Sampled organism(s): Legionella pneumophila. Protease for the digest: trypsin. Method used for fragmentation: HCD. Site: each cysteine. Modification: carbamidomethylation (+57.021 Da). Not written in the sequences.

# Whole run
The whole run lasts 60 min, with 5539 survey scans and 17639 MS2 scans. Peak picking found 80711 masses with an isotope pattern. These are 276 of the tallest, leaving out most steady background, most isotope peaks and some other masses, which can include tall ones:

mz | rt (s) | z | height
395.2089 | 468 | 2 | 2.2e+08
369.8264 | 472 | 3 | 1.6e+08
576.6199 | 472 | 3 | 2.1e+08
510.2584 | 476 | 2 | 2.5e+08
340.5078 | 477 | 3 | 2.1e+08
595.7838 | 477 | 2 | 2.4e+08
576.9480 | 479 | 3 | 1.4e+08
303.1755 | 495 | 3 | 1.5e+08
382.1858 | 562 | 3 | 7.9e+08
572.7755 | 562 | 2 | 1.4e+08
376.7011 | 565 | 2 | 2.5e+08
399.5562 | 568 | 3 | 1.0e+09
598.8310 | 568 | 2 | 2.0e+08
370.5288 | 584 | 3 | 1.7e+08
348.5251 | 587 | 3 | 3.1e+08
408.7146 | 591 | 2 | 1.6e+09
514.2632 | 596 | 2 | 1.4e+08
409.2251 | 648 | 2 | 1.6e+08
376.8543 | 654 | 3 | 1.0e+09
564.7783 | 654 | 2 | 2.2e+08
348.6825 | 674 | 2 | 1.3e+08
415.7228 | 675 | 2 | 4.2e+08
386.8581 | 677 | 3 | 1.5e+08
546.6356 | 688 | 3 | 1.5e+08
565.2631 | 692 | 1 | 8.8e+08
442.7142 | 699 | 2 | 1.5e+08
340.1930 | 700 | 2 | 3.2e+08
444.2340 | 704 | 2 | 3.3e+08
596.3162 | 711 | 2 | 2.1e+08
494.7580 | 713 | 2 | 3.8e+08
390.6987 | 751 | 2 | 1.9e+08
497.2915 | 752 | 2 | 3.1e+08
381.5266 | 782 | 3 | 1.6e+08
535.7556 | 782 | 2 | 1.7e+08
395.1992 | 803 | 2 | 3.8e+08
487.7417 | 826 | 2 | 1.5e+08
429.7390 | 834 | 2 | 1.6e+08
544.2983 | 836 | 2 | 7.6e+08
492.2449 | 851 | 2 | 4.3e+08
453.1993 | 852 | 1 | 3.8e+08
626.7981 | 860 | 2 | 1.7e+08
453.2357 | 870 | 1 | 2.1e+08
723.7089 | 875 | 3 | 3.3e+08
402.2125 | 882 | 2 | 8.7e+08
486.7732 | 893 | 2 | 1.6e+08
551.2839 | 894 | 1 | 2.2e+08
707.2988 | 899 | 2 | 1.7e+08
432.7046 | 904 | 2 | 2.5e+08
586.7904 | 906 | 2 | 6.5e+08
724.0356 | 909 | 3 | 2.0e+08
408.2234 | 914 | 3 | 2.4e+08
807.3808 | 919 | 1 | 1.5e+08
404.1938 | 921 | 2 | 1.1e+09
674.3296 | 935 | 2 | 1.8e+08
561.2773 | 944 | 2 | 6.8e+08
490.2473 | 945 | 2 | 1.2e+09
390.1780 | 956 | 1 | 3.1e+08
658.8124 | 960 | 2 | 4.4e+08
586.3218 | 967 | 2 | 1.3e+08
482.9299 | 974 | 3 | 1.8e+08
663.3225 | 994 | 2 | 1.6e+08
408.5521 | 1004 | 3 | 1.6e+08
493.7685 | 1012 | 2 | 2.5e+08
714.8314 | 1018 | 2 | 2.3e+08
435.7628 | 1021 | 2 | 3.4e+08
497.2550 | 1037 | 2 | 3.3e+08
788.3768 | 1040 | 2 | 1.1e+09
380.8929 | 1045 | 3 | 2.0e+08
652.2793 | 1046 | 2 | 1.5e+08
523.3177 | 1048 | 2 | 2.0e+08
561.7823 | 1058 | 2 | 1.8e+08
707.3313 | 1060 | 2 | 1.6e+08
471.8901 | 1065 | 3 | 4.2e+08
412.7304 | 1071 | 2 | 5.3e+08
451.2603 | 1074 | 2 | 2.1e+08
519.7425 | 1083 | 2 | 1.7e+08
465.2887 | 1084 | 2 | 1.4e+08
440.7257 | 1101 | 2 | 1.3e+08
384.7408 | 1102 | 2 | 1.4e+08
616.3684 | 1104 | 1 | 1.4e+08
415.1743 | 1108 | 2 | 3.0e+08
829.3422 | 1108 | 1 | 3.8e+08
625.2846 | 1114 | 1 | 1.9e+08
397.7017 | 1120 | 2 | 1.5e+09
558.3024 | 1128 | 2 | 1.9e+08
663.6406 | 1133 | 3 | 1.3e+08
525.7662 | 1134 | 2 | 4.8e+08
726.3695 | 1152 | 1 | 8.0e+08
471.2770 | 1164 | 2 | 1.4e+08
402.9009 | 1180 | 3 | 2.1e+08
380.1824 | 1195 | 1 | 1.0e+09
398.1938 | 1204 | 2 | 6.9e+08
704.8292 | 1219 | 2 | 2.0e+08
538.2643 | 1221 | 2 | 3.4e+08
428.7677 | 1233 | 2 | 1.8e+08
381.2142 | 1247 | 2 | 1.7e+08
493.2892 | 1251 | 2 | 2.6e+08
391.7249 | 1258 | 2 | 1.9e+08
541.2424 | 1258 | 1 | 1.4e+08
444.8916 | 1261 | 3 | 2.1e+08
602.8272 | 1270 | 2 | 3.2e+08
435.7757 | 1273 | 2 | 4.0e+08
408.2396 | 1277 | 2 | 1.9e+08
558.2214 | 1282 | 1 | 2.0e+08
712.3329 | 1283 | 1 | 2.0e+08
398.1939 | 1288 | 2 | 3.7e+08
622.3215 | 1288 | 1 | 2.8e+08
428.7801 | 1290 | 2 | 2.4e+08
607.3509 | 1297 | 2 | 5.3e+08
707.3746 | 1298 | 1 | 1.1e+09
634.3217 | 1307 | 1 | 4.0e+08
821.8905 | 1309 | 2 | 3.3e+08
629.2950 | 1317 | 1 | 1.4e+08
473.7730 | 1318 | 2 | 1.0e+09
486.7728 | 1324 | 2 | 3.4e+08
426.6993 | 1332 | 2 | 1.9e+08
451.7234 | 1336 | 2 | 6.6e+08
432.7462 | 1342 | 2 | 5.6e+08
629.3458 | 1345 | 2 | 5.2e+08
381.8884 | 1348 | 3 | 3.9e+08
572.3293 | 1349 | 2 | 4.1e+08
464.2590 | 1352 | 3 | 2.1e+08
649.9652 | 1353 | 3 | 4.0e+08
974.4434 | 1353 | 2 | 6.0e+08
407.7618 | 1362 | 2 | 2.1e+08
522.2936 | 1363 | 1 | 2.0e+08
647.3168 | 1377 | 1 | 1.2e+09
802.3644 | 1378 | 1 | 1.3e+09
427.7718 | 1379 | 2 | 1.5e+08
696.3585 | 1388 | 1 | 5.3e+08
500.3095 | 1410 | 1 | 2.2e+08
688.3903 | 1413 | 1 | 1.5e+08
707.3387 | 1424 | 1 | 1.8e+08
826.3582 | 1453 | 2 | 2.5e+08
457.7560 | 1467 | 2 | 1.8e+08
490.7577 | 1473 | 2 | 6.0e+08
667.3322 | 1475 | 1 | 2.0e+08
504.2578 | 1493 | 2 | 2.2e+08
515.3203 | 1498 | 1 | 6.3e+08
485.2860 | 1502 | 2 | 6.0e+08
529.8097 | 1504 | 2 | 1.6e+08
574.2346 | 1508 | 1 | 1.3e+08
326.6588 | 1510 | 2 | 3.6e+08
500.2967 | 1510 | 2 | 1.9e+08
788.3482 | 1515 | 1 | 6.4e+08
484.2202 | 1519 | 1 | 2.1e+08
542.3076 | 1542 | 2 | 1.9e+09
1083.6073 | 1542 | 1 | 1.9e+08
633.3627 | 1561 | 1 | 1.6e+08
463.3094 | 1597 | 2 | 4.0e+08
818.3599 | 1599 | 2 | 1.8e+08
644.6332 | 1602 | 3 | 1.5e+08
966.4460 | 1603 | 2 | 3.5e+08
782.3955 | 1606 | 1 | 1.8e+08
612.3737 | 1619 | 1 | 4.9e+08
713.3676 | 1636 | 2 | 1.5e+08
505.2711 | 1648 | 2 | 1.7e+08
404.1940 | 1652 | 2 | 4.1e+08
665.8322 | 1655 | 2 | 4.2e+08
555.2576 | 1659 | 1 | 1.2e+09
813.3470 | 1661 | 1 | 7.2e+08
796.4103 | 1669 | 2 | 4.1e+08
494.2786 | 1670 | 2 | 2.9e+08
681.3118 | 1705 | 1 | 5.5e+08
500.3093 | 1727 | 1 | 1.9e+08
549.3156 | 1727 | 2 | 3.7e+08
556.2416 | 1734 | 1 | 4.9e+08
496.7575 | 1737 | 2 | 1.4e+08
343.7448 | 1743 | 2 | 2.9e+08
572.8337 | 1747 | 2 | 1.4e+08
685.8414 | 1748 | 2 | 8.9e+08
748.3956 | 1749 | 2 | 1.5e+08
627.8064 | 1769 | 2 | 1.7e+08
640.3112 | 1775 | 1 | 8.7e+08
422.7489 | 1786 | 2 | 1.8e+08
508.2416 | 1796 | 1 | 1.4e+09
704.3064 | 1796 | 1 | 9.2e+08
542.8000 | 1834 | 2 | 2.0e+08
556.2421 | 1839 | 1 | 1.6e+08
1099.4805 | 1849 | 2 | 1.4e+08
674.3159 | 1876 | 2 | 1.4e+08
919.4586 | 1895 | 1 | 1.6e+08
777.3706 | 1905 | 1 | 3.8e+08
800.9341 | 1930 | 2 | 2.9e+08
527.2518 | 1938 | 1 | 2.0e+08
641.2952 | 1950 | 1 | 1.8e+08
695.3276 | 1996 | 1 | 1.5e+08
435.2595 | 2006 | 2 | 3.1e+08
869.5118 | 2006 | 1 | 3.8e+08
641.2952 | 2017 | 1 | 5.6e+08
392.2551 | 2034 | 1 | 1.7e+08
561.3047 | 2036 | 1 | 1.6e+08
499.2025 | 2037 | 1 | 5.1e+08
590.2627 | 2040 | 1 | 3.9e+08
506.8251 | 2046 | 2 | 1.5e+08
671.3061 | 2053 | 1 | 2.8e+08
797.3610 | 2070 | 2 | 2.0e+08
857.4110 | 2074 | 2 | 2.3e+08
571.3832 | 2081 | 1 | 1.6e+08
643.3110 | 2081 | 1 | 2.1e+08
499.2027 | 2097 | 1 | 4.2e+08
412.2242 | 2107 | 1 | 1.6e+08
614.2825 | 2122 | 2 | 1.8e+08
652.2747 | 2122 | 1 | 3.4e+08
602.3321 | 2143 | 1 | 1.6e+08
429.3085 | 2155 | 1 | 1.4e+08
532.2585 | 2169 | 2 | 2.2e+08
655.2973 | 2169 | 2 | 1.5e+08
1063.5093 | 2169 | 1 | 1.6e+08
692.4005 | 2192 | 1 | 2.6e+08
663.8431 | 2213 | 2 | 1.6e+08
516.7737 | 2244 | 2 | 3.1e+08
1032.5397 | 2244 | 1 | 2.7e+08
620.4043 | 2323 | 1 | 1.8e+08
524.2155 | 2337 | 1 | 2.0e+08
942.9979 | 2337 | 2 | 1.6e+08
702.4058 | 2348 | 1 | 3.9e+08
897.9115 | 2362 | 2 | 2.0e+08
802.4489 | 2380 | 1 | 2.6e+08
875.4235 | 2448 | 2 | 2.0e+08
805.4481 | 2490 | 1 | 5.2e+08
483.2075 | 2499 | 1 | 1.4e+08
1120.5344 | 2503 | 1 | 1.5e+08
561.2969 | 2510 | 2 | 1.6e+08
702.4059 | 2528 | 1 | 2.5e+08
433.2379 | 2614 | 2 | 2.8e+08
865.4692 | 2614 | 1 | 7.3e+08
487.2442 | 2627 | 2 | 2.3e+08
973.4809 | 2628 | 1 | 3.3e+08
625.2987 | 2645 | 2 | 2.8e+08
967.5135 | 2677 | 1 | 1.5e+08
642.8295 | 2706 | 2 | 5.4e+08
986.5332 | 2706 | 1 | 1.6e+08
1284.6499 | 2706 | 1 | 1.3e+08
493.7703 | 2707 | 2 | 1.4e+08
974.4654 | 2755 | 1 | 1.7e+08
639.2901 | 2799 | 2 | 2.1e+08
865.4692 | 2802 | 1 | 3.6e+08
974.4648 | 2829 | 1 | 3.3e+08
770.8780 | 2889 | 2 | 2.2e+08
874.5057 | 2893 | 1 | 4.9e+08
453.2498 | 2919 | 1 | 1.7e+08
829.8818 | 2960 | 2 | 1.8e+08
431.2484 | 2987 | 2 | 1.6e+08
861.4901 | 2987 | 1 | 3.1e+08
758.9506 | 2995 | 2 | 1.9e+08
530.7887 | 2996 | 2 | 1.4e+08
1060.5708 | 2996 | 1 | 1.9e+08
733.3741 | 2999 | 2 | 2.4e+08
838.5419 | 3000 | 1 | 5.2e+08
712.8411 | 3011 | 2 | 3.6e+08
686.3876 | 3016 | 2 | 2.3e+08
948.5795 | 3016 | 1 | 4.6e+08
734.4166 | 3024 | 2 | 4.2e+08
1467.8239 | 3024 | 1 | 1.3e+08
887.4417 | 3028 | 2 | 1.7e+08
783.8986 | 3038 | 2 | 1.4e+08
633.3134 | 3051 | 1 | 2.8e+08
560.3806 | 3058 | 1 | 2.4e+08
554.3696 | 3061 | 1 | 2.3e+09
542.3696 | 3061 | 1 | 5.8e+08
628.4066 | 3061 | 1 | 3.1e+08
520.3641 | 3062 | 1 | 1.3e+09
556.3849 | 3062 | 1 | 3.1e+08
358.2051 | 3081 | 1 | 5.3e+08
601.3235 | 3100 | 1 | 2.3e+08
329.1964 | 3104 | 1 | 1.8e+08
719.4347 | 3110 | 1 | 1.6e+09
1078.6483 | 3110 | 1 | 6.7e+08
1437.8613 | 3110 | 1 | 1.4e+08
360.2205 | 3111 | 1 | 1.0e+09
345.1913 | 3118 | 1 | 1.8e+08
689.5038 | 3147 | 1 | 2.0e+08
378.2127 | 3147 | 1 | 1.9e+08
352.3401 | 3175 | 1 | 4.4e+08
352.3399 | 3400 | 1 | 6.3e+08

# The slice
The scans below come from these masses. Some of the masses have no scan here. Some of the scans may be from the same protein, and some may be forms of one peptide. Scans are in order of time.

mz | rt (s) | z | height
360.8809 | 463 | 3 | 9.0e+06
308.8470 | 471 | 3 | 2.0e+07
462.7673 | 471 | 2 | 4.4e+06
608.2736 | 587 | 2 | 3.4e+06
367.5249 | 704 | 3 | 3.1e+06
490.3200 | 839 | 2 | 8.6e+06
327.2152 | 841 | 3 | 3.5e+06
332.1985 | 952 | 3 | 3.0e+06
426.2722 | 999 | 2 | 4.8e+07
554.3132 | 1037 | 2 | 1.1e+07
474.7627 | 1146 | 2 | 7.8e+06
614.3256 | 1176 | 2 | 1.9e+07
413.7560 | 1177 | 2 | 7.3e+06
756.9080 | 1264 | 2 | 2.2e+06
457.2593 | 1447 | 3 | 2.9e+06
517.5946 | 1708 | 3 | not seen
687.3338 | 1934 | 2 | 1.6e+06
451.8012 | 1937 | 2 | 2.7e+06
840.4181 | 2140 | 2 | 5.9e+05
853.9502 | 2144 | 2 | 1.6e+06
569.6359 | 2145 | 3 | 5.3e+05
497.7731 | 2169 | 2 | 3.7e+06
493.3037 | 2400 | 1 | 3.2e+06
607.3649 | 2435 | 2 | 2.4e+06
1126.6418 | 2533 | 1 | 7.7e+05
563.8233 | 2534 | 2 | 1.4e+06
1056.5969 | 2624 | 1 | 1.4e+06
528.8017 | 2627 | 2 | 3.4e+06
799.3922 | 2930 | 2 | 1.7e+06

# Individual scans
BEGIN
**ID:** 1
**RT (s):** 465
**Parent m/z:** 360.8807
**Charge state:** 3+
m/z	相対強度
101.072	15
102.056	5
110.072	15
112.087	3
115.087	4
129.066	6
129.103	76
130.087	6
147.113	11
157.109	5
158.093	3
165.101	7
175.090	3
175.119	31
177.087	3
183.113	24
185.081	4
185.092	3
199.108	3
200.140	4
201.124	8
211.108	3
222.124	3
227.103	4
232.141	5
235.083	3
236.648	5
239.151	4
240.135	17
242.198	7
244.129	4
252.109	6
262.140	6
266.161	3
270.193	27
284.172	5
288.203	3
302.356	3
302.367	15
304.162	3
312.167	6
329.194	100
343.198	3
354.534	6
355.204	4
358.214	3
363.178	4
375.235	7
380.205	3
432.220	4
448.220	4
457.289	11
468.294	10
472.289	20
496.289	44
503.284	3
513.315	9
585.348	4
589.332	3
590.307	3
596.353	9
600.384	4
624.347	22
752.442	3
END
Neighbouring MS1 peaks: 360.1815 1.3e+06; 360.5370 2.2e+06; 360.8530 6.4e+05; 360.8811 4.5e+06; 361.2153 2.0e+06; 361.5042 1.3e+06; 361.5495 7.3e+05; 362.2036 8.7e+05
Marked peaks: [(175.119, "y1"), (232.141, "y2"), (329.194, "y3"), (165.101, "y3++"), (457.289, "y4"), (585.348, "y5"), (270.193, "b2"), (496.289, "b4"), (624.347, "b5"), (752.442, "b6"), (157.109, "y1-H2O"), (158.093, "y1-NH3"), (312.167, "y3-NH3"), (240.135, "b4-NH3++"), (304.162, "b5-NH3++"), (242.198, "a2"), (468.294, "a4"), (596.353, "a5"), (355.204, "precursor-NH3+++"), (199.108, "internal PE-CO"), (227.103, "internal PE"), (101.072, "immonium Q"), (102.056, "immonium E"), (112.087, "immonium R-NH3")]
Candidate sequences:
- RLPEQKPGR: almost certain, 99%
From: Signal peptidase I (lepB-1, Q5ZUD3)

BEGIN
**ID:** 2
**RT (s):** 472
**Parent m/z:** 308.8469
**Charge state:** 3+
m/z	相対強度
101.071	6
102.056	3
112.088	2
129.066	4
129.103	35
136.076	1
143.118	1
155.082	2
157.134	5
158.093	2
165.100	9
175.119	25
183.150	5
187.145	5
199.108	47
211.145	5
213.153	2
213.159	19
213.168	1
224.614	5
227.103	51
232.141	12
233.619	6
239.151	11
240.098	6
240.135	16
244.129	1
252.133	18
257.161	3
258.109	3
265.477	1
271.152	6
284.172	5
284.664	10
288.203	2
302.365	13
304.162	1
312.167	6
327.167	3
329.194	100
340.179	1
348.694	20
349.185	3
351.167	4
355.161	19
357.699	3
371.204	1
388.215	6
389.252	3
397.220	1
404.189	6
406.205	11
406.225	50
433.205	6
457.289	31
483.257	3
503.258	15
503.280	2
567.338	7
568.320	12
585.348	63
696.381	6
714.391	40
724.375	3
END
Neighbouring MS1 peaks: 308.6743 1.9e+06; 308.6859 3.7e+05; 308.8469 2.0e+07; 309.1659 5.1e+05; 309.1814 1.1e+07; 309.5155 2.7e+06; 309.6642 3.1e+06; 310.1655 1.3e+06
Compared with scan 1, this peptide measures about 156.10 Da lighter. Shared peaks include that scan's y1, y2, y3, y3++, y4 and y5.
Marked peaks: [(175.119, "y1"), (232.141, "y2"), (329.194, "y3"), (165.100, "y3++"), (457.289, "y4"), (585.348, "y5"), (714.391, "y6"), (357.699, "y6++"), (406.225, "y7++"), (271.152, "y7+++"), (211.145, "b2"), (158.093, "y1-NH3"), (312.167, "y3-NH3"), (568.320, "y5-NH3"), (284.664, "y5-NH3++"), (696.381, "y6-H2O"), (348.694, "y6-H2O++"), (349.185, "y6-NH3++"), (397.220, "y7-H2O++"), (183.150, "a2"), (155.082, "internal PG"), (199.108, "internal PE-CO"), (227.103, "internal PE"), (240.098, "internal EQ-H2O"), (257.161, "internal QK"), (258.109, "internal EQ"), (355.161, "internal PEQ"), (483.257, "internal PEQK"), (101.071, "immonium Q"), (102.056, "immonium E"), (112.088, "immonium R-NH3")]
Candidate sequences:
- LPEQKPGR: almost certain, 99%
From: Signal peptidase I (lepB-1, Q5ZUD3)

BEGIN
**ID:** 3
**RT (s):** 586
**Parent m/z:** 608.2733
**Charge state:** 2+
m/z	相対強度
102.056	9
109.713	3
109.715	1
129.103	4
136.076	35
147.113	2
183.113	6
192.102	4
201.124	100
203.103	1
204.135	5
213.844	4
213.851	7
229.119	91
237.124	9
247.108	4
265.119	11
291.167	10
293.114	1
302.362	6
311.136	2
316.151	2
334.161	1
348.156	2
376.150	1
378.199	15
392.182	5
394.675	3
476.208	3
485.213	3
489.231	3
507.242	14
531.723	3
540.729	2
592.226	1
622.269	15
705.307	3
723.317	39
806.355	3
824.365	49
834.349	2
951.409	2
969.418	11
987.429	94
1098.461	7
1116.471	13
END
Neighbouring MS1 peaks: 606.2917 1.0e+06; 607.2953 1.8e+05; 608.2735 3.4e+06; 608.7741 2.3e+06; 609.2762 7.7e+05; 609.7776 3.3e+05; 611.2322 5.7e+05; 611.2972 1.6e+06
Marked peaks: [(147.113, "y1"), (204.135, "y2"), (291.167, "y3"), (378.199, "y4"), (507.242, "y5"), (622.269, "y6"), (723.317, "y7"), (824.365, "y8"), (987.429, "y9"), (1116.471, "y10"), (229.119, "b2"), (392.182, "b3"), (129.103, "y1-H2O"), (489.231, "y5-H2O"), (705.307, "y7-H2O"), (806.355, "y8-H2O"), (969.418, "y9-H2O"), (485.213, "y9-H2O++"), (1098.461, "y10-H2O"), (201.124, "a2"), (203.103, "internal TT"), (237.124, "internal YT-CO"), (247.108, "internal YT-H2O"), (265.119, "internal YT"), (293.114, "internal EY"), (102.056, "immonium E"), (136.076, "immonium Y")]
Candidate sequences:
- VEYTTDESSGK: almost certain, 99%
From: Signal peptidase I (lepB-1, Q5ZUD3)

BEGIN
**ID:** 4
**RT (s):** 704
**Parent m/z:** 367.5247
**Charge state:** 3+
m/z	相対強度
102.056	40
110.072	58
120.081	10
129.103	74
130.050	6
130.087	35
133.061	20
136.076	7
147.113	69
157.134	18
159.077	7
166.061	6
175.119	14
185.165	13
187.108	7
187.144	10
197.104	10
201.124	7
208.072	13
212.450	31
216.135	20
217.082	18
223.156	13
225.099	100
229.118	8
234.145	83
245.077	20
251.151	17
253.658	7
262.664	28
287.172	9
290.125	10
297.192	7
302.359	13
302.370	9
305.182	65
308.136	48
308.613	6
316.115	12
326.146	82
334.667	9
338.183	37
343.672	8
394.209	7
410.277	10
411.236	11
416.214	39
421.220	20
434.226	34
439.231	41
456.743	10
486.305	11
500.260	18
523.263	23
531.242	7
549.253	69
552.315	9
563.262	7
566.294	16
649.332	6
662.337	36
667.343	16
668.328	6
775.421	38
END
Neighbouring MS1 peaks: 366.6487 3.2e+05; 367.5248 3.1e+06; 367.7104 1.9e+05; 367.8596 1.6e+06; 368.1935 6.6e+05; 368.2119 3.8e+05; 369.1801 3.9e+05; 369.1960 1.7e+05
Marked peaks: [(147.113, "y1"), (234.145, "y2"), (305.182, "y3"), (434.226, "y4"), (549.253, "y5"), (662.337, "y6"), (775.421, "y7"), (456.743, "y8++"), (500.260, "y9++"), (326.146, "b3"), (439.231, "b4"), (552.315, "b5"), (667.343, "b6"), (129.103, "y1-H2O"), (130.087, "y1-NH3"), (216.135, "y2-H2O"), (287.172, "y3-H2O"), (416.214, "y4-H2O"), (531.242, "y5-H2O"), (308.136, "b3-H2O"), (421.220, "b4-H2O"), (649.332, "b6-H2O"), (411.236, "a4"), (159.077, "internal AS"), (197.104, "internal SH-CO"), (201.124, "internal LD-CO"), (217.082, "internal DE-CO"), (223.156, "internal HI-CO"), (225.099, "internal SH"), (229.118, "internal LD"), (245.077, "internal DE"), (251.151, "internal HI"), (316.115, "internal DEA"), (338.183, "internal SHI"), (102.056, "immonium E"), (110.072, "immonium H")]
Candidate sequences:
- TSHILDEASK: almost certain, 99%
From: IcmF protein (icmF, O54529)

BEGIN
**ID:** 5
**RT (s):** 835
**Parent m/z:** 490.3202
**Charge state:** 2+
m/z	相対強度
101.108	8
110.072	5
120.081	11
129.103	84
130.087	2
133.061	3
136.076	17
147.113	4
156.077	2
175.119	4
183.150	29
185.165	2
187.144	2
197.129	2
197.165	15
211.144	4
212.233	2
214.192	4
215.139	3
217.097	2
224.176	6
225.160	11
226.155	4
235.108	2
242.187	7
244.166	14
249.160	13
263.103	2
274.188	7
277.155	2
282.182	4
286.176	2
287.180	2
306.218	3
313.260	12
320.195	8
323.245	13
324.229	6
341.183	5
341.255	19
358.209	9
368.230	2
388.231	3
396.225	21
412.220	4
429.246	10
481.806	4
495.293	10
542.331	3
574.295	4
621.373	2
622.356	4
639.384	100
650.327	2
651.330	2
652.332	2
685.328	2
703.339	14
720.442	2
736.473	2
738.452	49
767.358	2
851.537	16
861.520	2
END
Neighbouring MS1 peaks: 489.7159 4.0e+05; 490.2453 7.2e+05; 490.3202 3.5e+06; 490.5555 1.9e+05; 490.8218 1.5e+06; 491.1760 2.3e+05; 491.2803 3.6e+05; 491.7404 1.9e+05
Marked peaks: [(147.113, "y1"), (244.166, "y2"), (358.209, "y3"), (429.246, "y4"), (542.331, "y5"), (639.384, "y6"), (320.195, "y6++"), (738.452, "y7"), (851.537, "y8"), (242.187, "b2"), (341.255, "b3"), (736.473, "b7"), (129.103, "y1-H2O"), (130.087, "y1-NH3"), (226.155, "y2-H2O"), (341.183, "y3-NH3"), (412.220, "y4-NH3"), (622.356, "y6-NH3"), (224.176, "b2-H2O"), (225.160, "b2-NH3"), (323.245, "b3-H2O"), (324.229, "b3-NH3"), (211.144, "b4-NH3++"), (101.108, "a1"), (214.192, "a2"), (313.260, "a3"), (481.806, "precursor-NH3++"), (197.129, "internal VP"), (282.182, "internal PIA"), (396.225, "internal PIAN")]
Candidate sequences:
- KIVPIANPK: almost certain, 99%
From: Signal peptidase I (lepB-1, Q5ZUD3)

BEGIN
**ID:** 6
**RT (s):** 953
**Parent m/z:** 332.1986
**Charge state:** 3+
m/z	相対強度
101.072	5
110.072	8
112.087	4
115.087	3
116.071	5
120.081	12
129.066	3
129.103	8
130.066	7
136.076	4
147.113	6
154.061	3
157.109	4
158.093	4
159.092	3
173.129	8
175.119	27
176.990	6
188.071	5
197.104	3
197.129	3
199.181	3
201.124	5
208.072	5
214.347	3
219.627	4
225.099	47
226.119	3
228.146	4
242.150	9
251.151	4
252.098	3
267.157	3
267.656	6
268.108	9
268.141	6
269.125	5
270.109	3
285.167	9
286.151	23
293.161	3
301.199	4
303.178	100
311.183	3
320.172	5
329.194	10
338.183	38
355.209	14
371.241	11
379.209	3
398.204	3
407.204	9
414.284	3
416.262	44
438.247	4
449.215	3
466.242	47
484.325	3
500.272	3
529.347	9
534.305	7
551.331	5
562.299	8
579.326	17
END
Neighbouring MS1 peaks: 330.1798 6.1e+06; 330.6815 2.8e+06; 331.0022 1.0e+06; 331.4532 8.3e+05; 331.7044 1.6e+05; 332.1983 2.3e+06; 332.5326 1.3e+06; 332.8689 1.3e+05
Marked peaks: [(175.119, "y1"), (303.178, "y2"), (416.262, "y3"), (529.347, "y4"), (225.099, "b2"), (338.183, "b3"), (466.242, "b4"), (579.326, "b5"), (157.109, "y1-H2O"), (158.093, "y1-NH3"), (285.167, "y2-H2O"), (286.151, "y2-NH3"), (320.172, "b3-H2O"), (449.215, "b4-NH3"), (562.299, "b5-NH3"), (197.104, "a2"), (438.247, "a4"), (551.331, "a5"), (242.150, "internal LQ"), (251.151, "internal HL"), (379.209, "internal HLQ"), (101.072, "immonium Q"), (110.072, "immonium H"), (112.087, "immonium R-NH3")]
Candidate sequences:
- SHLQLIQR: about even, 50%
- SHLQLLQR: about even, 50%
From: IcmF protein (icmF, O54529)

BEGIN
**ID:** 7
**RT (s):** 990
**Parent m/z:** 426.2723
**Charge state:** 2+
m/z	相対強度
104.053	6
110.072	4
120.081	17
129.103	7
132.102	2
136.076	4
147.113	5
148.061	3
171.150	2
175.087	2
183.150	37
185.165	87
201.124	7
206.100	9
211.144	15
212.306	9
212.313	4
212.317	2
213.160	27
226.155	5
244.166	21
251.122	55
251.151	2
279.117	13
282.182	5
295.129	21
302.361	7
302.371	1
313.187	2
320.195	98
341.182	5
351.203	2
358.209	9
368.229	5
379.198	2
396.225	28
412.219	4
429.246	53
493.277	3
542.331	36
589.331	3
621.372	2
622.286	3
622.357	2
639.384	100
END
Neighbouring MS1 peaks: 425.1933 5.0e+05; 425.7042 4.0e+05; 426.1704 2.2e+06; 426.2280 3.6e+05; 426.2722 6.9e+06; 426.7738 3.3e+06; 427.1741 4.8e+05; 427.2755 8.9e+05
Relative to scan 5, the neutral mass is about 128.10 Da lighter. Shared peaks include scan 5's y1, y2, y3, y4, y5, y6 and y6++. Shifted by that mass: scan 5's b3 to 213.160 (b2 here).
Marked peaks: [(147.113, "y1"), (244.166, "y2"), (358.209, "y3"), (429.246, "y4"), (542.331, "y5"), (639.384, "y6"), (320.195, "y6++"), (213.160, "b2"), (129.103, "y1-H2O"), (226.155, "y2-H2O"), (341.182, "y3-NH3"), (412.219, "y4-NH3"), (622.357, "y6-NH3"), (185.165, "a2"), (183.150, "internal PI-CO"), (211.144, "internal PI"), (282.182, "internal PIA"), (396.225, "internal PIAN"), (493.277, "internal PIANP")]
Candidate sequences:
- IVPIANPK: almost certain, 99%
From: Signal peptidase I (lepB-1, Q5ZUD3)

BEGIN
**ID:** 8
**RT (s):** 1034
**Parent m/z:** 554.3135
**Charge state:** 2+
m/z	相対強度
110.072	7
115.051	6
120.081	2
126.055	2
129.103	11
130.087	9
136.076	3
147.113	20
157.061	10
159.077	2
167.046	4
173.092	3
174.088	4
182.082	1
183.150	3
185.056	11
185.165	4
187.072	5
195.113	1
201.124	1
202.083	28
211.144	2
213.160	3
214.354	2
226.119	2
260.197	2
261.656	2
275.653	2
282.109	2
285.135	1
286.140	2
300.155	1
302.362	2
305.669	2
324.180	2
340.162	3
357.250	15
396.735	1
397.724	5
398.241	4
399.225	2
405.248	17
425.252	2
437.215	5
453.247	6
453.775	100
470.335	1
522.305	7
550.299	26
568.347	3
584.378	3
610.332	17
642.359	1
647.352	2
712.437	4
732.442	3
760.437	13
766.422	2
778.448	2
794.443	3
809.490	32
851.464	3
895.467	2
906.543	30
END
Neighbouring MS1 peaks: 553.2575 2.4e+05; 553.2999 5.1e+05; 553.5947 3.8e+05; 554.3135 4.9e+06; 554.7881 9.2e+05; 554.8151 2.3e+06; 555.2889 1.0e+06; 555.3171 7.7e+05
Marked peaks: [(147.113, "y1"), (260.197, "y2"), (357.250, "y3"), (470.335, "y4"), (584.378, "y5"), (712.437, "y6"), (809.490, "y7"), (405.248, "y7++"), (906.543, "y8"), (453.775, "y8++"), (202.083, "b2"), (129.103, "y1-H2O"), (130.087, "y1-NH3"), (396.735, "y7-NH3++"), (185.056, "b2-NH3"), (282.109, "b3-NH3"), (174.088, "a2"), (183.150, "internal IP-CO"), (195.113, "internal PP"), (211.144, "internal IP"), (226.119, "internal PQ"), (340.162, "internal PQN"), (437.215, "internal NPPQ"), (453.247, "internal PQNI"), (550.299, "internal PPQNI"), (647.352, "internal PPQNIP")]
Candidate sequences:
- SNPPQNIPIK: almost certain, 99%
From: IcmF protein (icmF, O54529)

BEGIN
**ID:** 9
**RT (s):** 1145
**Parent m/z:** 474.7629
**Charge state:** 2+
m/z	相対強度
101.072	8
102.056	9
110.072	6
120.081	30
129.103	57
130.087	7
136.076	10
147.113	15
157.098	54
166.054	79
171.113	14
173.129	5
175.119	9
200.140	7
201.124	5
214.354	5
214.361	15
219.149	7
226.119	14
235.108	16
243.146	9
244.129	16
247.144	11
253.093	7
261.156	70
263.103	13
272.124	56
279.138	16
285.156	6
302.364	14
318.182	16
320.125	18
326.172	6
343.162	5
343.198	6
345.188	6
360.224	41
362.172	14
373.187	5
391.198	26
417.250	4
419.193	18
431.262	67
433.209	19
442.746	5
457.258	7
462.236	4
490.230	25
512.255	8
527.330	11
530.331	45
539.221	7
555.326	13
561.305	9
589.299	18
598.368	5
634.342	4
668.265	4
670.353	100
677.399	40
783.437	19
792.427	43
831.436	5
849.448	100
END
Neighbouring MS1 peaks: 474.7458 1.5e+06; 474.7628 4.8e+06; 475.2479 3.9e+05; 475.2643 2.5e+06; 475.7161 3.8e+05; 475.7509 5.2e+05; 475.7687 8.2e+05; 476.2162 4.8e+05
Marked peaks: [(147.113, "y1"), (261.156, "y2"), (360.224, "y3"), (431.262, "y4"), (530.331, "y5"), (677.399, "y6"), (792.427, "y7"), (849.448, "y8"), (157.098, "b2"), (272.124, "b3"), (419.193, "b4"), (589.299, "b6"), (130.087, "y1-NH3"), (243.146, "y2-H2O"), (343.198, "y3-NH3"), (831.436, "y8-H2O"), (670.353, "b7-H2O"), (129.103, "a2"), (244.129, "a3"), (391.198, "a4"), (561.305, "a6"), (171.113, "internal VA"), (219.149, "internal FV-CO"), (235.108, "internal DF-CO"), (247.144, "internal FV"), (263.103, "internal DF"), (285.156, "internal AVN"), (318.182, "internal FVA"), (320.125, "internal GDF"), (362.172, "internal DFV"), (417.250, "internal FVAV"), (433.209, "internal DFVA"), (120.081, "immonium F")]
Candidate sequences:
- VGDFVAVNK: almost certain, 99%
From: Signal peptidase I (lepB-1, Q5ZUD3)

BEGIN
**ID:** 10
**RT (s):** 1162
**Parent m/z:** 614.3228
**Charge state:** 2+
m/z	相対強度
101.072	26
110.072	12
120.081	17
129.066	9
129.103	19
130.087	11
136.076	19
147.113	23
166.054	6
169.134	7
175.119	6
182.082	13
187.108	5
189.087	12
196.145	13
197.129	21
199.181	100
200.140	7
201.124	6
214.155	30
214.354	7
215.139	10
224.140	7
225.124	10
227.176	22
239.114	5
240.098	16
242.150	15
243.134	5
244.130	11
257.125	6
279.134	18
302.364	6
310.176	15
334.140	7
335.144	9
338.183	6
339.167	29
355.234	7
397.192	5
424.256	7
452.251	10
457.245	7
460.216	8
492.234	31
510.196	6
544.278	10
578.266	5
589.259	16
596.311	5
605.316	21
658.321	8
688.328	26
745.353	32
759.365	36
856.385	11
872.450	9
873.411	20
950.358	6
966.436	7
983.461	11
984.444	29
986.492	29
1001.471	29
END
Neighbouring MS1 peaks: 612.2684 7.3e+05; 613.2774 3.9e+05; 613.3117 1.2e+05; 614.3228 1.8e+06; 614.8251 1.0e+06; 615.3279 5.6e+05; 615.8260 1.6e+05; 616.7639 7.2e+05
Marked peaks: [(147.113, "y1"), (310.176, "y2"), (457.245, "y3"), (544.278, "y4"), (658.321, "y5"), (745.353, "y6"), (873.411, "y7"), (1001.471, "y8"), (227.176, "b2"), (355.234, "b3"), (129.103, "y1-H2O"), (130.087, "y1-NH3"), (856.385, "y7-NH3"), (983.461, "y8-H2O"), (984.444, "y8-NH3"), (492.234, "y8-H2O++"), (199.181, "a2"), (605.316, "precursor-H2O++"), (214.155, "internal IQ-CO"), (242.150, "internal IQ"), (257.125, "internal QQ"), (101.072, "immonium Q"), (120.081, "immonium F"), (136.076, "immonium Y")]
Candidate sequences:
- LIQQSNSFYK: almost certain, 99%
From: IcmF protein (icmF, O54529)

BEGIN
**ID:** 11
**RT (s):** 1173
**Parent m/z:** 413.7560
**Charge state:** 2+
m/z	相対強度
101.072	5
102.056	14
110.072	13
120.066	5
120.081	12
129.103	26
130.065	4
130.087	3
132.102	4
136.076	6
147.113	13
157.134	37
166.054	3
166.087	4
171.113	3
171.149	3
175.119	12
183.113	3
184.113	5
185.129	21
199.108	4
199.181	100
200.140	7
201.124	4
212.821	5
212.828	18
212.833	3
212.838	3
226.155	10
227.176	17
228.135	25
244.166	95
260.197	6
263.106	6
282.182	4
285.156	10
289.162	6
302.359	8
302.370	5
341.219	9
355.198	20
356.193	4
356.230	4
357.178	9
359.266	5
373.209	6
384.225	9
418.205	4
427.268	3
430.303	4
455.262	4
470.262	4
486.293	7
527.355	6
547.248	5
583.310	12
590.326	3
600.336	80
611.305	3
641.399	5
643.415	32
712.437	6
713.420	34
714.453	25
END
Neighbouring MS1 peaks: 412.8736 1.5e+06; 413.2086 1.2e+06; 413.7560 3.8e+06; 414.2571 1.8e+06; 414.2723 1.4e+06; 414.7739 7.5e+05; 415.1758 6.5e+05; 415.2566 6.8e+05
Marked peaks: [(147.113, "y1"), (244.166, "y2"), (373.209, "y3"), (486.293, "y4"), (600.336, "y5"), (713.420, "y6"), (227.176, "b2"), (341.219, "b3"), (129.103, "y1-H2O"), (130.087, "y1-NH3"), (226.155, "y2-H2O"), (355.198, "y3-H2O"), (583.310, "y5-NH3"), (199.181, "a2"), (200.140, "internal IN-CO"), (228.135, "internal IN"), (357.178, "internal NIE"), (470.262, "internal INIE"), (102.056, "immonium E")]
Candidate sequences:
- IINIEPK: highly likely, 90%
Another precursor seems to contribute: LAGGVAVIK, 2+, precursor 414.27. Ions: b2 185.129, y2 260.197, y3 359.266, y4 430.303, y7 643.415, y8 714.453

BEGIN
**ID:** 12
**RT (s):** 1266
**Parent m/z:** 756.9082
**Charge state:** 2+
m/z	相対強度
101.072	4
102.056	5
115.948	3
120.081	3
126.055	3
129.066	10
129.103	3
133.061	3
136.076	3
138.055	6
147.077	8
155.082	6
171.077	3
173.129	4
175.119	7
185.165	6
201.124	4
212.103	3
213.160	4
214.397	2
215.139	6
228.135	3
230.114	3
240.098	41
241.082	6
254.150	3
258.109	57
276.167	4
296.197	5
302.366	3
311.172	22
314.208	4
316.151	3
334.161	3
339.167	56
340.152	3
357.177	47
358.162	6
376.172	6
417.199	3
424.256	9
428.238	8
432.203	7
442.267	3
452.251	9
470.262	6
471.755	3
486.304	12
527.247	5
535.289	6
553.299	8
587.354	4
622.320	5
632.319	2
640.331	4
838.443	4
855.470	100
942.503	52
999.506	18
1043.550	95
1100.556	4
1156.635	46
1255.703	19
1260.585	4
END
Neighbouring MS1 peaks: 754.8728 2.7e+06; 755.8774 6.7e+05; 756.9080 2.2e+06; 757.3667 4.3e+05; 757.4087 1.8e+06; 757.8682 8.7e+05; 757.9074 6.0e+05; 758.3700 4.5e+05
Marked peaks: [(175.119, "y1"), (276.167, "y2"), (486.304, "y4"), (587.354, "y5"), (855.470, "y8"), (428.238, "y8++"), (942.503, "y9"), (471.755, "y9++"), (1043.550, "y10"), (1156.635, "y11"), (1255.703, "y12"), (258.109, "b2"), (357.177, "b3"), (470.262, "b4"), (838.443, "y8-NH3"), (240.098, "b2-H2O"), (241.082, "b2-NH3"), (339.167, "b3-H2O"), (340.152, "b3-NH3"), (452.251, "b4-H2O"), (553.299, "b5-H2O"), (640.331, "b6-H2O"), (102.056, "a1"), (230.114, "a2"), (442.267, "a4"), (155.082, "internal PG"), (185.165, "internal VI-CO"), (213.160, "internal VI"), (215.139, "internal IT"), (228.135, "internal QV"), (296.197, "internal VIT-H2O"), (314.208, "internal VIT"), (101.072, "immonium Q")]
Candidate sequences:
- EQVITSPGNTPITR: almost certain, 99%
From: IcmF protein (icmF, O54529)

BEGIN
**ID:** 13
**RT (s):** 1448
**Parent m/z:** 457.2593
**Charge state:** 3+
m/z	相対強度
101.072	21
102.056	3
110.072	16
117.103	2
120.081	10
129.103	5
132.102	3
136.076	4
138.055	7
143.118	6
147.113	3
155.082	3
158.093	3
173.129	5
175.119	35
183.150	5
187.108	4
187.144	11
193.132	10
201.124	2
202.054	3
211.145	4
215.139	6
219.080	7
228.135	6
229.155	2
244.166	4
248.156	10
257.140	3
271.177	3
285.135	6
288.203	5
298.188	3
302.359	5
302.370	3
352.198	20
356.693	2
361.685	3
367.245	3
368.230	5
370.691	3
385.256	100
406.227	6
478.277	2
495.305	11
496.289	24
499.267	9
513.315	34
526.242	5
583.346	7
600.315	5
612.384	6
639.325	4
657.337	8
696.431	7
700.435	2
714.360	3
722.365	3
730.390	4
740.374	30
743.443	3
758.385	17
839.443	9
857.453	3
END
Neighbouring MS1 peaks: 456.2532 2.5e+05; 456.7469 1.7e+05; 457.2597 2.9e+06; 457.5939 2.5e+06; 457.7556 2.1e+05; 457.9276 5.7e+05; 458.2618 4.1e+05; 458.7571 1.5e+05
Marked peaks: [(175.119, "y1"), (288.203, "y2"), (385.256, "y3"), (193.132, "y3++"), (513.315, "y4"), (612.384, "y5"), (215.139, "b2"), (352.198, "b3"), (499.267, "b4"), (600.315, "b5"), (657.337, "b6"), (758.385, "b7"), (857.453, "b8"), (158.093, "y1-NH3"), (271.177, "y2-NH3"), (367.245, "y3-H2O"), (368.230, "y3-NH3"), (495.305, "y4-H2O"), (496.289, "y4-NH3"), (639.325, "b6-H2O"), (740.374, "b7-H2O"), (370.691, "b7-H2O++"), (839.443, "b8-H2O"), (187.144, "a2"), (730.390, "a7"), (173.129, "internal TV-CO"), (183.150, "internal PI-CO"), (201.124, "internal TV"), (211.145, "internal PI"), (228.135, "internal VQ"), (257.140, "internal HF-CO"), (285.135, "internal HF"), (101.072, "immonium Q"), (110.072, "immonium H"), (120.081, "immonium F")]
Candidate sequences:
- TLHFTGTVQPIR: about even, 50%
- TLHFTGTVQPLR: about even, 50%
From: HlyD family efflux transporter periplasmic adaptor subunit (JBJ86_03650, A0AAN5PF27)

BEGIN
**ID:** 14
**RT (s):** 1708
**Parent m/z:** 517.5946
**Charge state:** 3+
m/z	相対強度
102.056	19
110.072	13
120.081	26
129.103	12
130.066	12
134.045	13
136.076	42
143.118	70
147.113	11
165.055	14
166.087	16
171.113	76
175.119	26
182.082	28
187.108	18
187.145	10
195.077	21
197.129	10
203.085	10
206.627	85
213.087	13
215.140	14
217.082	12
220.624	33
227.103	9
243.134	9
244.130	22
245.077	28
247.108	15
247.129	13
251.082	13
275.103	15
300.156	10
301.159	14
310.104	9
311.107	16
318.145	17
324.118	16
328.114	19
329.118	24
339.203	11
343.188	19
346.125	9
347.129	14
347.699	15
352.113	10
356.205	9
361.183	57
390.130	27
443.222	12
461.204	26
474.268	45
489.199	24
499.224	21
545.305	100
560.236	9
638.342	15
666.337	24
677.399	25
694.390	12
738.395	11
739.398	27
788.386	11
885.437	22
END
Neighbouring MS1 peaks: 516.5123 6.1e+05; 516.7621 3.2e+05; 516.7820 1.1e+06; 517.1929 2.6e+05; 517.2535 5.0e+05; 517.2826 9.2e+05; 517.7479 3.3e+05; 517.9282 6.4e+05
Marked peaks: [(147.113, "y1"), (788.386, "y6"), (885.437, "y7"), (443.222, "y7++"), (343.188, "b2"), (220.624, "b3++"), (666.337, "b5"), (129.103, "y1-H2O"), (638.342, "a5"), (102.056, "immonium E"), (136.076, "immonium Y")]
Candidate sequences:
- RWPPEPSYDYIK: more likely than not, 65%
From: Signal peptidase I (lepB-1, Q5ZUD3), if the peptide is right

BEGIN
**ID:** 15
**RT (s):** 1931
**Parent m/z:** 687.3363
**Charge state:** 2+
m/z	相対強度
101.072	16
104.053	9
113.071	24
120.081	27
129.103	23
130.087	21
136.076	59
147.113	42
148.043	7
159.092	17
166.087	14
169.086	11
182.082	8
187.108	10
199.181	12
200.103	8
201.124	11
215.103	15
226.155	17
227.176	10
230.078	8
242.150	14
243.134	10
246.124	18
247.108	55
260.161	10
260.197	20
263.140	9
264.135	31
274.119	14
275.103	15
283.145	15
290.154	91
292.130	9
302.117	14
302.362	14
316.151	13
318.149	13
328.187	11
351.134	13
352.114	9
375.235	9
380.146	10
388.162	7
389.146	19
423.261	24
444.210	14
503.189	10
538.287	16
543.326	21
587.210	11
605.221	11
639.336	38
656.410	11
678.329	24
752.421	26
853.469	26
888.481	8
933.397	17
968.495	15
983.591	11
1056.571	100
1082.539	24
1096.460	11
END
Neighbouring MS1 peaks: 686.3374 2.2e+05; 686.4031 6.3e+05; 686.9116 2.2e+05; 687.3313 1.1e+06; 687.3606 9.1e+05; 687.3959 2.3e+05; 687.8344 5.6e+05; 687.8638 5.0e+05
Marked peaks: [(147.113, "y1"), (260.197, "y2"), (423.261, "y3"), (538.287, "y4"), (639.336, "y5"), (752.421, "y6"), (853.469, "y7"), (968.495, "y8"), (1082.539, "y9"), (292.130, "b2"), (129.103, "y1-H2O"), (130.087, "y1-NH3"), (274.119, "b2-H2O"), (275.103, "b2-NH3"), (388.162, "b3-H2O"), (389.146, "b3-NH3"), (503.189, "b4-H2O"), (605.221, "b5-NH3"), (933.397, "b8-H2O"), (1096.460, "b9-H2O"), (101.072, "a1"), (264.135, "a2"), (678.329, "precursor-H2O++"), (230.078, "internal ND"), (380.146, "internal TDY"), (444.210, "internal NDTL"), (136.076, "immonium Y")]
Candidate sequences:
- QYNDTLTDYLK: almost certain, 99%
From: HlyD family efflux transporter periplasmic adaptor subunit (JBJ86_03650, A0AAN5PF27)

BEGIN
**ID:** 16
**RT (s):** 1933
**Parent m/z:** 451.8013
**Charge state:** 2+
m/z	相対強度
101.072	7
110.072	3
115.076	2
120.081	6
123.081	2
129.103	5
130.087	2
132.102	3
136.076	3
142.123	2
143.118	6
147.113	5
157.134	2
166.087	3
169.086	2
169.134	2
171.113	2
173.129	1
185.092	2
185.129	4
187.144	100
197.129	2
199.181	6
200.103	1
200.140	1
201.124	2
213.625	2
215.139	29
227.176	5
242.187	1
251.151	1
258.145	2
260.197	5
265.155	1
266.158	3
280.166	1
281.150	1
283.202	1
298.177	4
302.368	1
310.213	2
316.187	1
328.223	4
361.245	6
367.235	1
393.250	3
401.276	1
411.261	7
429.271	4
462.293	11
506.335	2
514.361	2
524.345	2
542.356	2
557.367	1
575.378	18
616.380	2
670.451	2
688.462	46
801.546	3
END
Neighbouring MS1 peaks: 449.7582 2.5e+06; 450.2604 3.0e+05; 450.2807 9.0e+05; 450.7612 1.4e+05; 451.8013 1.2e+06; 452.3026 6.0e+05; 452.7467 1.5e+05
Marked peaks: [(147.113, "y1"), (260.197, "y2"), (361.245, "y3"), (462.293, "y4"), (575.378, "y5"), (688.462, "y6"), (801.546, "y7"), (401.276, "y7++"), (215.139, "b2"), (328.223, "b3"), (542.356, "b5"), (129.103, "y1-H2O"), (130.087, "y1-NH3"), (242.187, "y2-H2O"), (557.367, "y5-H2O"), (670.451, "y6-H2O"), (197.129, "b2-H2O"), (310.213, "b3-H2O"), (524.345, "b5-H2O"), (187.144, "a2"), (514.361, "a5"), (199.181, "internal LL-CO"), (227.176, "internal LL"), (298.177, "internal LTT-H2O"), (316.187, "internal LTT"), (429.271, "internal LLTT")]
Candidate sequences:
- TLLLTTLK: almost certain, 99%
From: IcmF protein (icmF, O54529)

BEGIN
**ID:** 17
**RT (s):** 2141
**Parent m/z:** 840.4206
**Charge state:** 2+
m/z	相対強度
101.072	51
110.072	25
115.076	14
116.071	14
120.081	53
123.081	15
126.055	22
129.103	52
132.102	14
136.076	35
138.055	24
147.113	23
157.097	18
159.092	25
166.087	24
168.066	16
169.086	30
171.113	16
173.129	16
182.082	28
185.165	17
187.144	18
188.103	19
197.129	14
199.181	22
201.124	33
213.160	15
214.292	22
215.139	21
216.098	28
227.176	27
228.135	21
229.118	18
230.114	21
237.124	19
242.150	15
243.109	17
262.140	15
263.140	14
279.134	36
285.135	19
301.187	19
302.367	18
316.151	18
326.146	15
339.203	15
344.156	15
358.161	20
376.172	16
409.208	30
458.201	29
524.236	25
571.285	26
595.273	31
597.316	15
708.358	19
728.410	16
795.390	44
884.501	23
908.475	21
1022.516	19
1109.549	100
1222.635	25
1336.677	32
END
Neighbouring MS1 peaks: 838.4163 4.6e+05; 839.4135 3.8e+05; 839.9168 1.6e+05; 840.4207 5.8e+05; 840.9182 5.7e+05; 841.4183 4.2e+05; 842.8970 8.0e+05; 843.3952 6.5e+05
Marked peaks: [(147.113, "y1"), (262.140, "y2"), (409.208, "y3"), (524.236, "y4"), (595.273, "y5"), (708.358, "y6"), (795.390, "y7"), (908.475, "y8"), (1022.516, "y9"), (1109.549, "y10"), (1222.635, "y11"), (1336.677, "y12"), (216.098, "b2"), (344.156, "b3"), (458.201, "b4"), (571.285, "b5"), (129.103, "y1-H2O"), (326.146, "b3-H2O"), (188.103, "a2"), (101.072, "immonium Q"), (120.081, "immonium F")]
Candidate sequences:
- NTQNISNLSLADFDK: almost certain, 99%
From: HlyD family efflux transporter periplasmic adaptor subunit (JBJ86_03650, A0AAN5PF27)

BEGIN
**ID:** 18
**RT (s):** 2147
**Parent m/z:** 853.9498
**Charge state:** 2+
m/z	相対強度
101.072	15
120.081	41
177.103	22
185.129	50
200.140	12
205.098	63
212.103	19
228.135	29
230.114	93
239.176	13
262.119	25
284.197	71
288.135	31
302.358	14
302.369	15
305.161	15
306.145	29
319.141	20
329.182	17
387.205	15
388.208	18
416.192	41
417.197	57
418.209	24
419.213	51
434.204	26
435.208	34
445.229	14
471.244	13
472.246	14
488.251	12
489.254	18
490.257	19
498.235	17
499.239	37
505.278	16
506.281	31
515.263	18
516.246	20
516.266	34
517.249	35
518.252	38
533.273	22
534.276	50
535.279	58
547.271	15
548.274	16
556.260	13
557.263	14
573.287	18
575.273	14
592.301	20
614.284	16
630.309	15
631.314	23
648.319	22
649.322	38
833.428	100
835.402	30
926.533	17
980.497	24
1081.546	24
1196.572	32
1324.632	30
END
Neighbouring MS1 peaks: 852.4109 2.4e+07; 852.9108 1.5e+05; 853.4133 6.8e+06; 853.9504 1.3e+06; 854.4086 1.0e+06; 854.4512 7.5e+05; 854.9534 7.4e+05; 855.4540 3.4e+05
Marked peaks: [(833.428, "y7"), (980.497, "y8"), (1081.546, "y9"), (1196.572, "y10"), (1324.632, "y11"), (185.129, "b2"), (284.197, "b3"), (305.161, "y2-NH3"), (434.204, "internal ATNF"), (101.072, "immonium Q"), (120.081, "immonium F")]
Candidate sequences:
- ALVVQDTFPQATNFR: almost certain, 99%
From: IcmF protein (icmF, O54529)

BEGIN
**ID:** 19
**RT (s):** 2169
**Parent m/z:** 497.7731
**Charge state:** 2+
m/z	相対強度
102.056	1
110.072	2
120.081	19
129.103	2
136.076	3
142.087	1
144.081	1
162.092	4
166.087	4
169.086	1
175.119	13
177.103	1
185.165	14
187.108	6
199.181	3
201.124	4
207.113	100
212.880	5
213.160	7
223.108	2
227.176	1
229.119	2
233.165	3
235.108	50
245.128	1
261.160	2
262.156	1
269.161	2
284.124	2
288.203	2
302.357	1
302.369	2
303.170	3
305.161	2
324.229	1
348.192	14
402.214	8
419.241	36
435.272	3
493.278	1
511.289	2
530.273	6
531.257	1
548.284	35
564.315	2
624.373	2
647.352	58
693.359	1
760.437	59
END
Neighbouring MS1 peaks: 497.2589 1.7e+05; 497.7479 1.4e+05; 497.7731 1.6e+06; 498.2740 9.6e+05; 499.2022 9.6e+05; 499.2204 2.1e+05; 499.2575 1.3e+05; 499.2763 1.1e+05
Marked peaks: [(175.119, "y1"), (419.241, "y3"), (548.284, "y4"), (647.352, "y5"), (760.437, "y6"), (235.108, "b2"), (348.192, "b3"), (305.161, "y2-NH3"), (402.214, "y3-NH3"), (530.273, "y4-H2O"), (531.257, "y4-NH3"), (207.113, "a2"), (185.165, "internal LV-CO"), (201.124, "internal VE-CO"), (213.160, "internal LV"), (229.119, "internal VE"), (233.165, "internal FL-CO"), (245.128, "internal PF"), (261.160, "internal FL"), (102.056, "immonium E"), (120.081, "immonium F")]
Candidate sequences:
- SFLVEPFR: almost certain, 99%
From: Signal peptidase I (lepB-1, Q5ZUD3)

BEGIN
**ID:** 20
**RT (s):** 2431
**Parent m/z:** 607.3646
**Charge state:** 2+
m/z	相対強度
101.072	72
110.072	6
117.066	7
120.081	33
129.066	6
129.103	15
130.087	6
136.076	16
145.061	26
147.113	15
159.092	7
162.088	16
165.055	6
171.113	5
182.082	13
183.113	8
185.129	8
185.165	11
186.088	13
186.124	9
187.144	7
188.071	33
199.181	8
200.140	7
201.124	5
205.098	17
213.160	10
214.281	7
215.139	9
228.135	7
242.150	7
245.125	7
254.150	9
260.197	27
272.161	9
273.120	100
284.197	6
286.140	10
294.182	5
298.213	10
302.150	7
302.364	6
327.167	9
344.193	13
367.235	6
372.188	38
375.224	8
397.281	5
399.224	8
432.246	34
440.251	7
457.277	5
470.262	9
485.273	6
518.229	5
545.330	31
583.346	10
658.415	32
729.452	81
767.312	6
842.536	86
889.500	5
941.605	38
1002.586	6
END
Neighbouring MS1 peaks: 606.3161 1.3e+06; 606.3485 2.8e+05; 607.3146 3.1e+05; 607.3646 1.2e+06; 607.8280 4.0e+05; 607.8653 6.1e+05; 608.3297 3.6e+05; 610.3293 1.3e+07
Marked peaks: [(147.113, "y1"), (260.197, "y2"), (375.224, "y3"), (432.246, "y4"), (545.330, "y5"), (658.415, "y6"), (729.452, "y7"), (842.536, "y8"), (941.605, "y9"), (145.061, "b2"), (273.120, "b3"), (372.188, "b4"), (485.273, "b5"), (129.103, "y1-H2O"), (130.087, "y1-NH3"), (117.066, "a2"), (245.125, "a3"), (344.193, "a4"), (457.277, "a5"), (171.113, "internal IG"), (185.129, "internal IA"), (185.165, "internal VI-CO"), (186.088, "internal GQ"), (200.140, "internal QV-CO"), (213.160, "internal VI"), (228.135, "internal QV"), (284.197, "internal VIA"), (286.140, "internal IGD"), (298.213, "internal IAL"), (397.281, "internal VIAL"), (399.224, "internal LIGD"), (101.072, "immonium Q")]
Candidate sequences:
- SGQVIALIGDLK: almost certain, 99%
From: HlyD family efflux transporter periplasmic adaptor subunit (JBJ86_03650, A0AAN5PF27)

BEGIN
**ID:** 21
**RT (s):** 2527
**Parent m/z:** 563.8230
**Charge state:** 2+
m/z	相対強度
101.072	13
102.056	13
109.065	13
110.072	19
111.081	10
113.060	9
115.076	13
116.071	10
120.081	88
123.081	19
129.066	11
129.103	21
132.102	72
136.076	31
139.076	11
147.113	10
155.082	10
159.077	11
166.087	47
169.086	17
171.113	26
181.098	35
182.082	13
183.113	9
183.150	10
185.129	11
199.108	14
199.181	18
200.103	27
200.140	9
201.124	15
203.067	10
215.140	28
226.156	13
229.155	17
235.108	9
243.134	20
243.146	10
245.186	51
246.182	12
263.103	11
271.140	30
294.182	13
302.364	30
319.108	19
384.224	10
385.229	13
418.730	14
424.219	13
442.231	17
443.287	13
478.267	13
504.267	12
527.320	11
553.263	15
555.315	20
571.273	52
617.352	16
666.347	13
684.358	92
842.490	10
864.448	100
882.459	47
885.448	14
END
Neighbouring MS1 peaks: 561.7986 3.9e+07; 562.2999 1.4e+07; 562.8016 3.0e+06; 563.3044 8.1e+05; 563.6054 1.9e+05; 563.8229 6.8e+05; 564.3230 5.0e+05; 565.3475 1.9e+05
Marked peaks: [(132.102, "y1"), (245.186, "y2"), (443.287, "y4"), (442.231, "b5"), (555.315, "b6"), (684.358, "b7"), (882.459, "b9"), (424.219, "b5-H2O"), (666.347, "b7-H2O"), (864.448, "b9-H2O"), (183.150, "a2"), (527.320, "a6"), (571.273, "internal PSGSLE"), (102.056, "immonium E")]
Candidate sequences:
- IPSGSLEPTLL: highly likely, 95%
From: Signal peptidase I (lepB-1, Q5ZUD3)

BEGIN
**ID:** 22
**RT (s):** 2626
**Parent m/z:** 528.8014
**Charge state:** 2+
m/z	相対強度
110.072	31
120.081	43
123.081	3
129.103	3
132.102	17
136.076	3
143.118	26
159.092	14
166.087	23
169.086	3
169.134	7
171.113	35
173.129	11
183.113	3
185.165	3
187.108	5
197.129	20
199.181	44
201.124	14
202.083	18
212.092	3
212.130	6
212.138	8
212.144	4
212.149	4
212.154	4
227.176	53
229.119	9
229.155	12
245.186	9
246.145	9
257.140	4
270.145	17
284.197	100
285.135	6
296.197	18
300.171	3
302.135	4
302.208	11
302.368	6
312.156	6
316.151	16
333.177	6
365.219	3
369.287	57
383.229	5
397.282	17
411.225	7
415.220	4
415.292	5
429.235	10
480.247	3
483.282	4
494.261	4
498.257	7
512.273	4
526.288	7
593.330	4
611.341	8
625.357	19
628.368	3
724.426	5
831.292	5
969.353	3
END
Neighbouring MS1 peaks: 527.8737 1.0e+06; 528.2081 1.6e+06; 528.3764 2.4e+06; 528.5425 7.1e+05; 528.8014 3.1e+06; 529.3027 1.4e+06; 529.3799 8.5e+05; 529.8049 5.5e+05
Marked peaks: [(132.102, "y1"), (246.145, "y2"), (333.177, "y3"), (628.368, "y6"), (201.124, "b2"), (429.235, "b4"), (526.288, "b5"), (625.357, "b6"), (724.426, "b7"), (229.119, "y2-NH3"), (316.151, "y3-NH3"), (415.220, "y4-NH3"), (611.341, "y6-NH3"), (183.113, "b2-H2O"), (296.197, "b3-H2O"), (411.225, "b4-H2O"), (173.129, "a2"), (312.156, "internal DPV"), (383.229, "internal PVVS")]
Candidate sequences:
- ISLDPVVSNL: almost certain, 99%
From: IcmF protein (icmF, O54529)

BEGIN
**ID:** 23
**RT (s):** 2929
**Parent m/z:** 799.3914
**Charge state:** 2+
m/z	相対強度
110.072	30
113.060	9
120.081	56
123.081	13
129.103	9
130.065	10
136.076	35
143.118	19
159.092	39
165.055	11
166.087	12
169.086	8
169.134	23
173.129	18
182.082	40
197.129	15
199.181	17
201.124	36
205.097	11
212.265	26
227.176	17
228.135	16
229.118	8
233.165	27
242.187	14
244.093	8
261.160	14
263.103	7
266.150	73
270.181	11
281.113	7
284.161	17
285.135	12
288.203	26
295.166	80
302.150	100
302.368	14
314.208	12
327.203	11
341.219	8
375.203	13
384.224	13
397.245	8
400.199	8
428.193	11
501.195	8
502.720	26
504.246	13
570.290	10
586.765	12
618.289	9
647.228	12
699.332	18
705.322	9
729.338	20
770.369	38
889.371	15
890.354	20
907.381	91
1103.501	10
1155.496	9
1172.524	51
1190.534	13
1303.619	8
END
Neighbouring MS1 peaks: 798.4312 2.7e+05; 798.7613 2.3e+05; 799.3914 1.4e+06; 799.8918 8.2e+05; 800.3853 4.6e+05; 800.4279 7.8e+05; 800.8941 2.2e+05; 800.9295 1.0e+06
Marked peaks: [(182.082, "y1"), (295.166, "y2"), (261.160, "b2"), (375.203, "b3"), (504.246, "b4"), (618.289, "b5"), (705.322, "b6"), (907.381, "b8"), (1103.501, "b10"), (1190.534, "b11"), (1303.619, "b12"), (889.371, "b8-H2O"), (890.354, "b8-NH3"), (1172.524, "b11-H2O"), (233.165, "a2"), (266.150, "internal PVS-H2O"), (284.161, "internal PVS"), (314.208, "internal SLL"), (397.245, "internal PVSL"), (120.081, "immonium F"), (136.076, "immonium Y")]
Candidate sequences:
- FLNENSSDPVSLLY: about even, 50%
- FINENSSDPVSLLY: about even, 50%
From: IcmF protein (icmF, O54529)

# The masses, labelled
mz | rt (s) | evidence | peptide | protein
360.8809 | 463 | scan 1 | RLPEQKPGR | lepB-1
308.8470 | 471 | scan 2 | LPEQKPGR | lepB-1
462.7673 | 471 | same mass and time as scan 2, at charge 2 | LPEQKPGR | lepB-1
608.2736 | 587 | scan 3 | VEYTTDESSGK | lepB-1
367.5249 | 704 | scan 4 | TSHILDEASK | icmF
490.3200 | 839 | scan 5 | KIVPIANPK | lepB-1
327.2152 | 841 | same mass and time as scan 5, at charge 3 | KIVPIANPK | lepB-1
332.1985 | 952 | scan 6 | SHLQLIQR (I or L uncertain) | icmF
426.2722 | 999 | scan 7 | IVPIANPK | lepB-1
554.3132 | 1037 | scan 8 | SNPPQNIPIK | icmF
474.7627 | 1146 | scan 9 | VGDFVAVNK | lepB-1
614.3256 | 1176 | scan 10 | LIQQSNSFYK | icmF
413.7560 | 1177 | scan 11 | IINIEPK | -
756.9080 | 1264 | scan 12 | EQVITSPGNTPITR | icmF
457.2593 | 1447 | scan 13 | TLHFTGTVQPIR (I or L uncertain) | HlyD family efflux transporter periplasmic adaptor subunit (A0AAN5PF27)
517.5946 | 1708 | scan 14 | RWPPEPSYDYIK (uncertain) | lepB-1, if the peptide is right
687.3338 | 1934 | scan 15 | QYNDTLTDYLK | HlyD family efflux transporter periplasmic adaptor subunit (A0AAN5PF27)
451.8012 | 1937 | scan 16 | TLLLTTLK | icmF
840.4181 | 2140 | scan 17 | NTQNISNLSLADFDK | HlyD family efflux transporter periplasmic adaptor subunit (A0AAN5PF27)
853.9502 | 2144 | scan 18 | ALVVQDTFPQATNFR | icmF
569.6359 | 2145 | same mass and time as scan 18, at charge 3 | ALVVQDTFPQATNFR | icmF
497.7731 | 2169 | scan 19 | SFLVEPFR | lepB-1
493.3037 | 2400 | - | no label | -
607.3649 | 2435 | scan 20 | SGQVIALIGDLK | HlyD family efflux transporter periplasmic adaptor subunit (A0AAN5PF27)
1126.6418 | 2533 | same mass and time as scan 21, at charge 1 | IPSGSLEPTLL | lepB-1
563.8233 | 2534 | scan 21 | IPSGSLEPTLL | lepB-1
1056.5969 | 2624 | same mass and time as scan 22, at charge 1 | ISLDPVVSNL | icmF
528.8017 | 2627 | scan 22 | ISLDPVVSNL | icmF
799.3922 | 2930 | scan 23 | FLNENSSDPVSLLY (I or L uncertain) | icmF

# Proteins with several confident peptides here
- Scans 1, 2, 3, 5, 7, 9, 19 and 21: 8 peptides of Signal peptidase I (lepB-1, Q5ZUD3). These scans cover residues 38-46, 66-93, 106-114 and 162-172 of its 260 residues. Scan 14 may belong here too.
- Scans 4, 6, 8, 10, 12, 16, 18, 22 and 23: 9 peptides of IcmF protein (icmF, O54529). These scans cover residues 82-89, 126-133, 276-290, 341-350, 420-433, 482-491, 616-625, 699-712 and 856-865 of its 973 residues.
- Scans 13, 15, 17 and 20: 4 peptides of HlyD family efflux transporter periplasmic adaptor subunit (JBJ86_03650, A0AAN5PF27). These scans cover residues 44-55, 95-105, 166-180 and 224-235 of its 381 residues.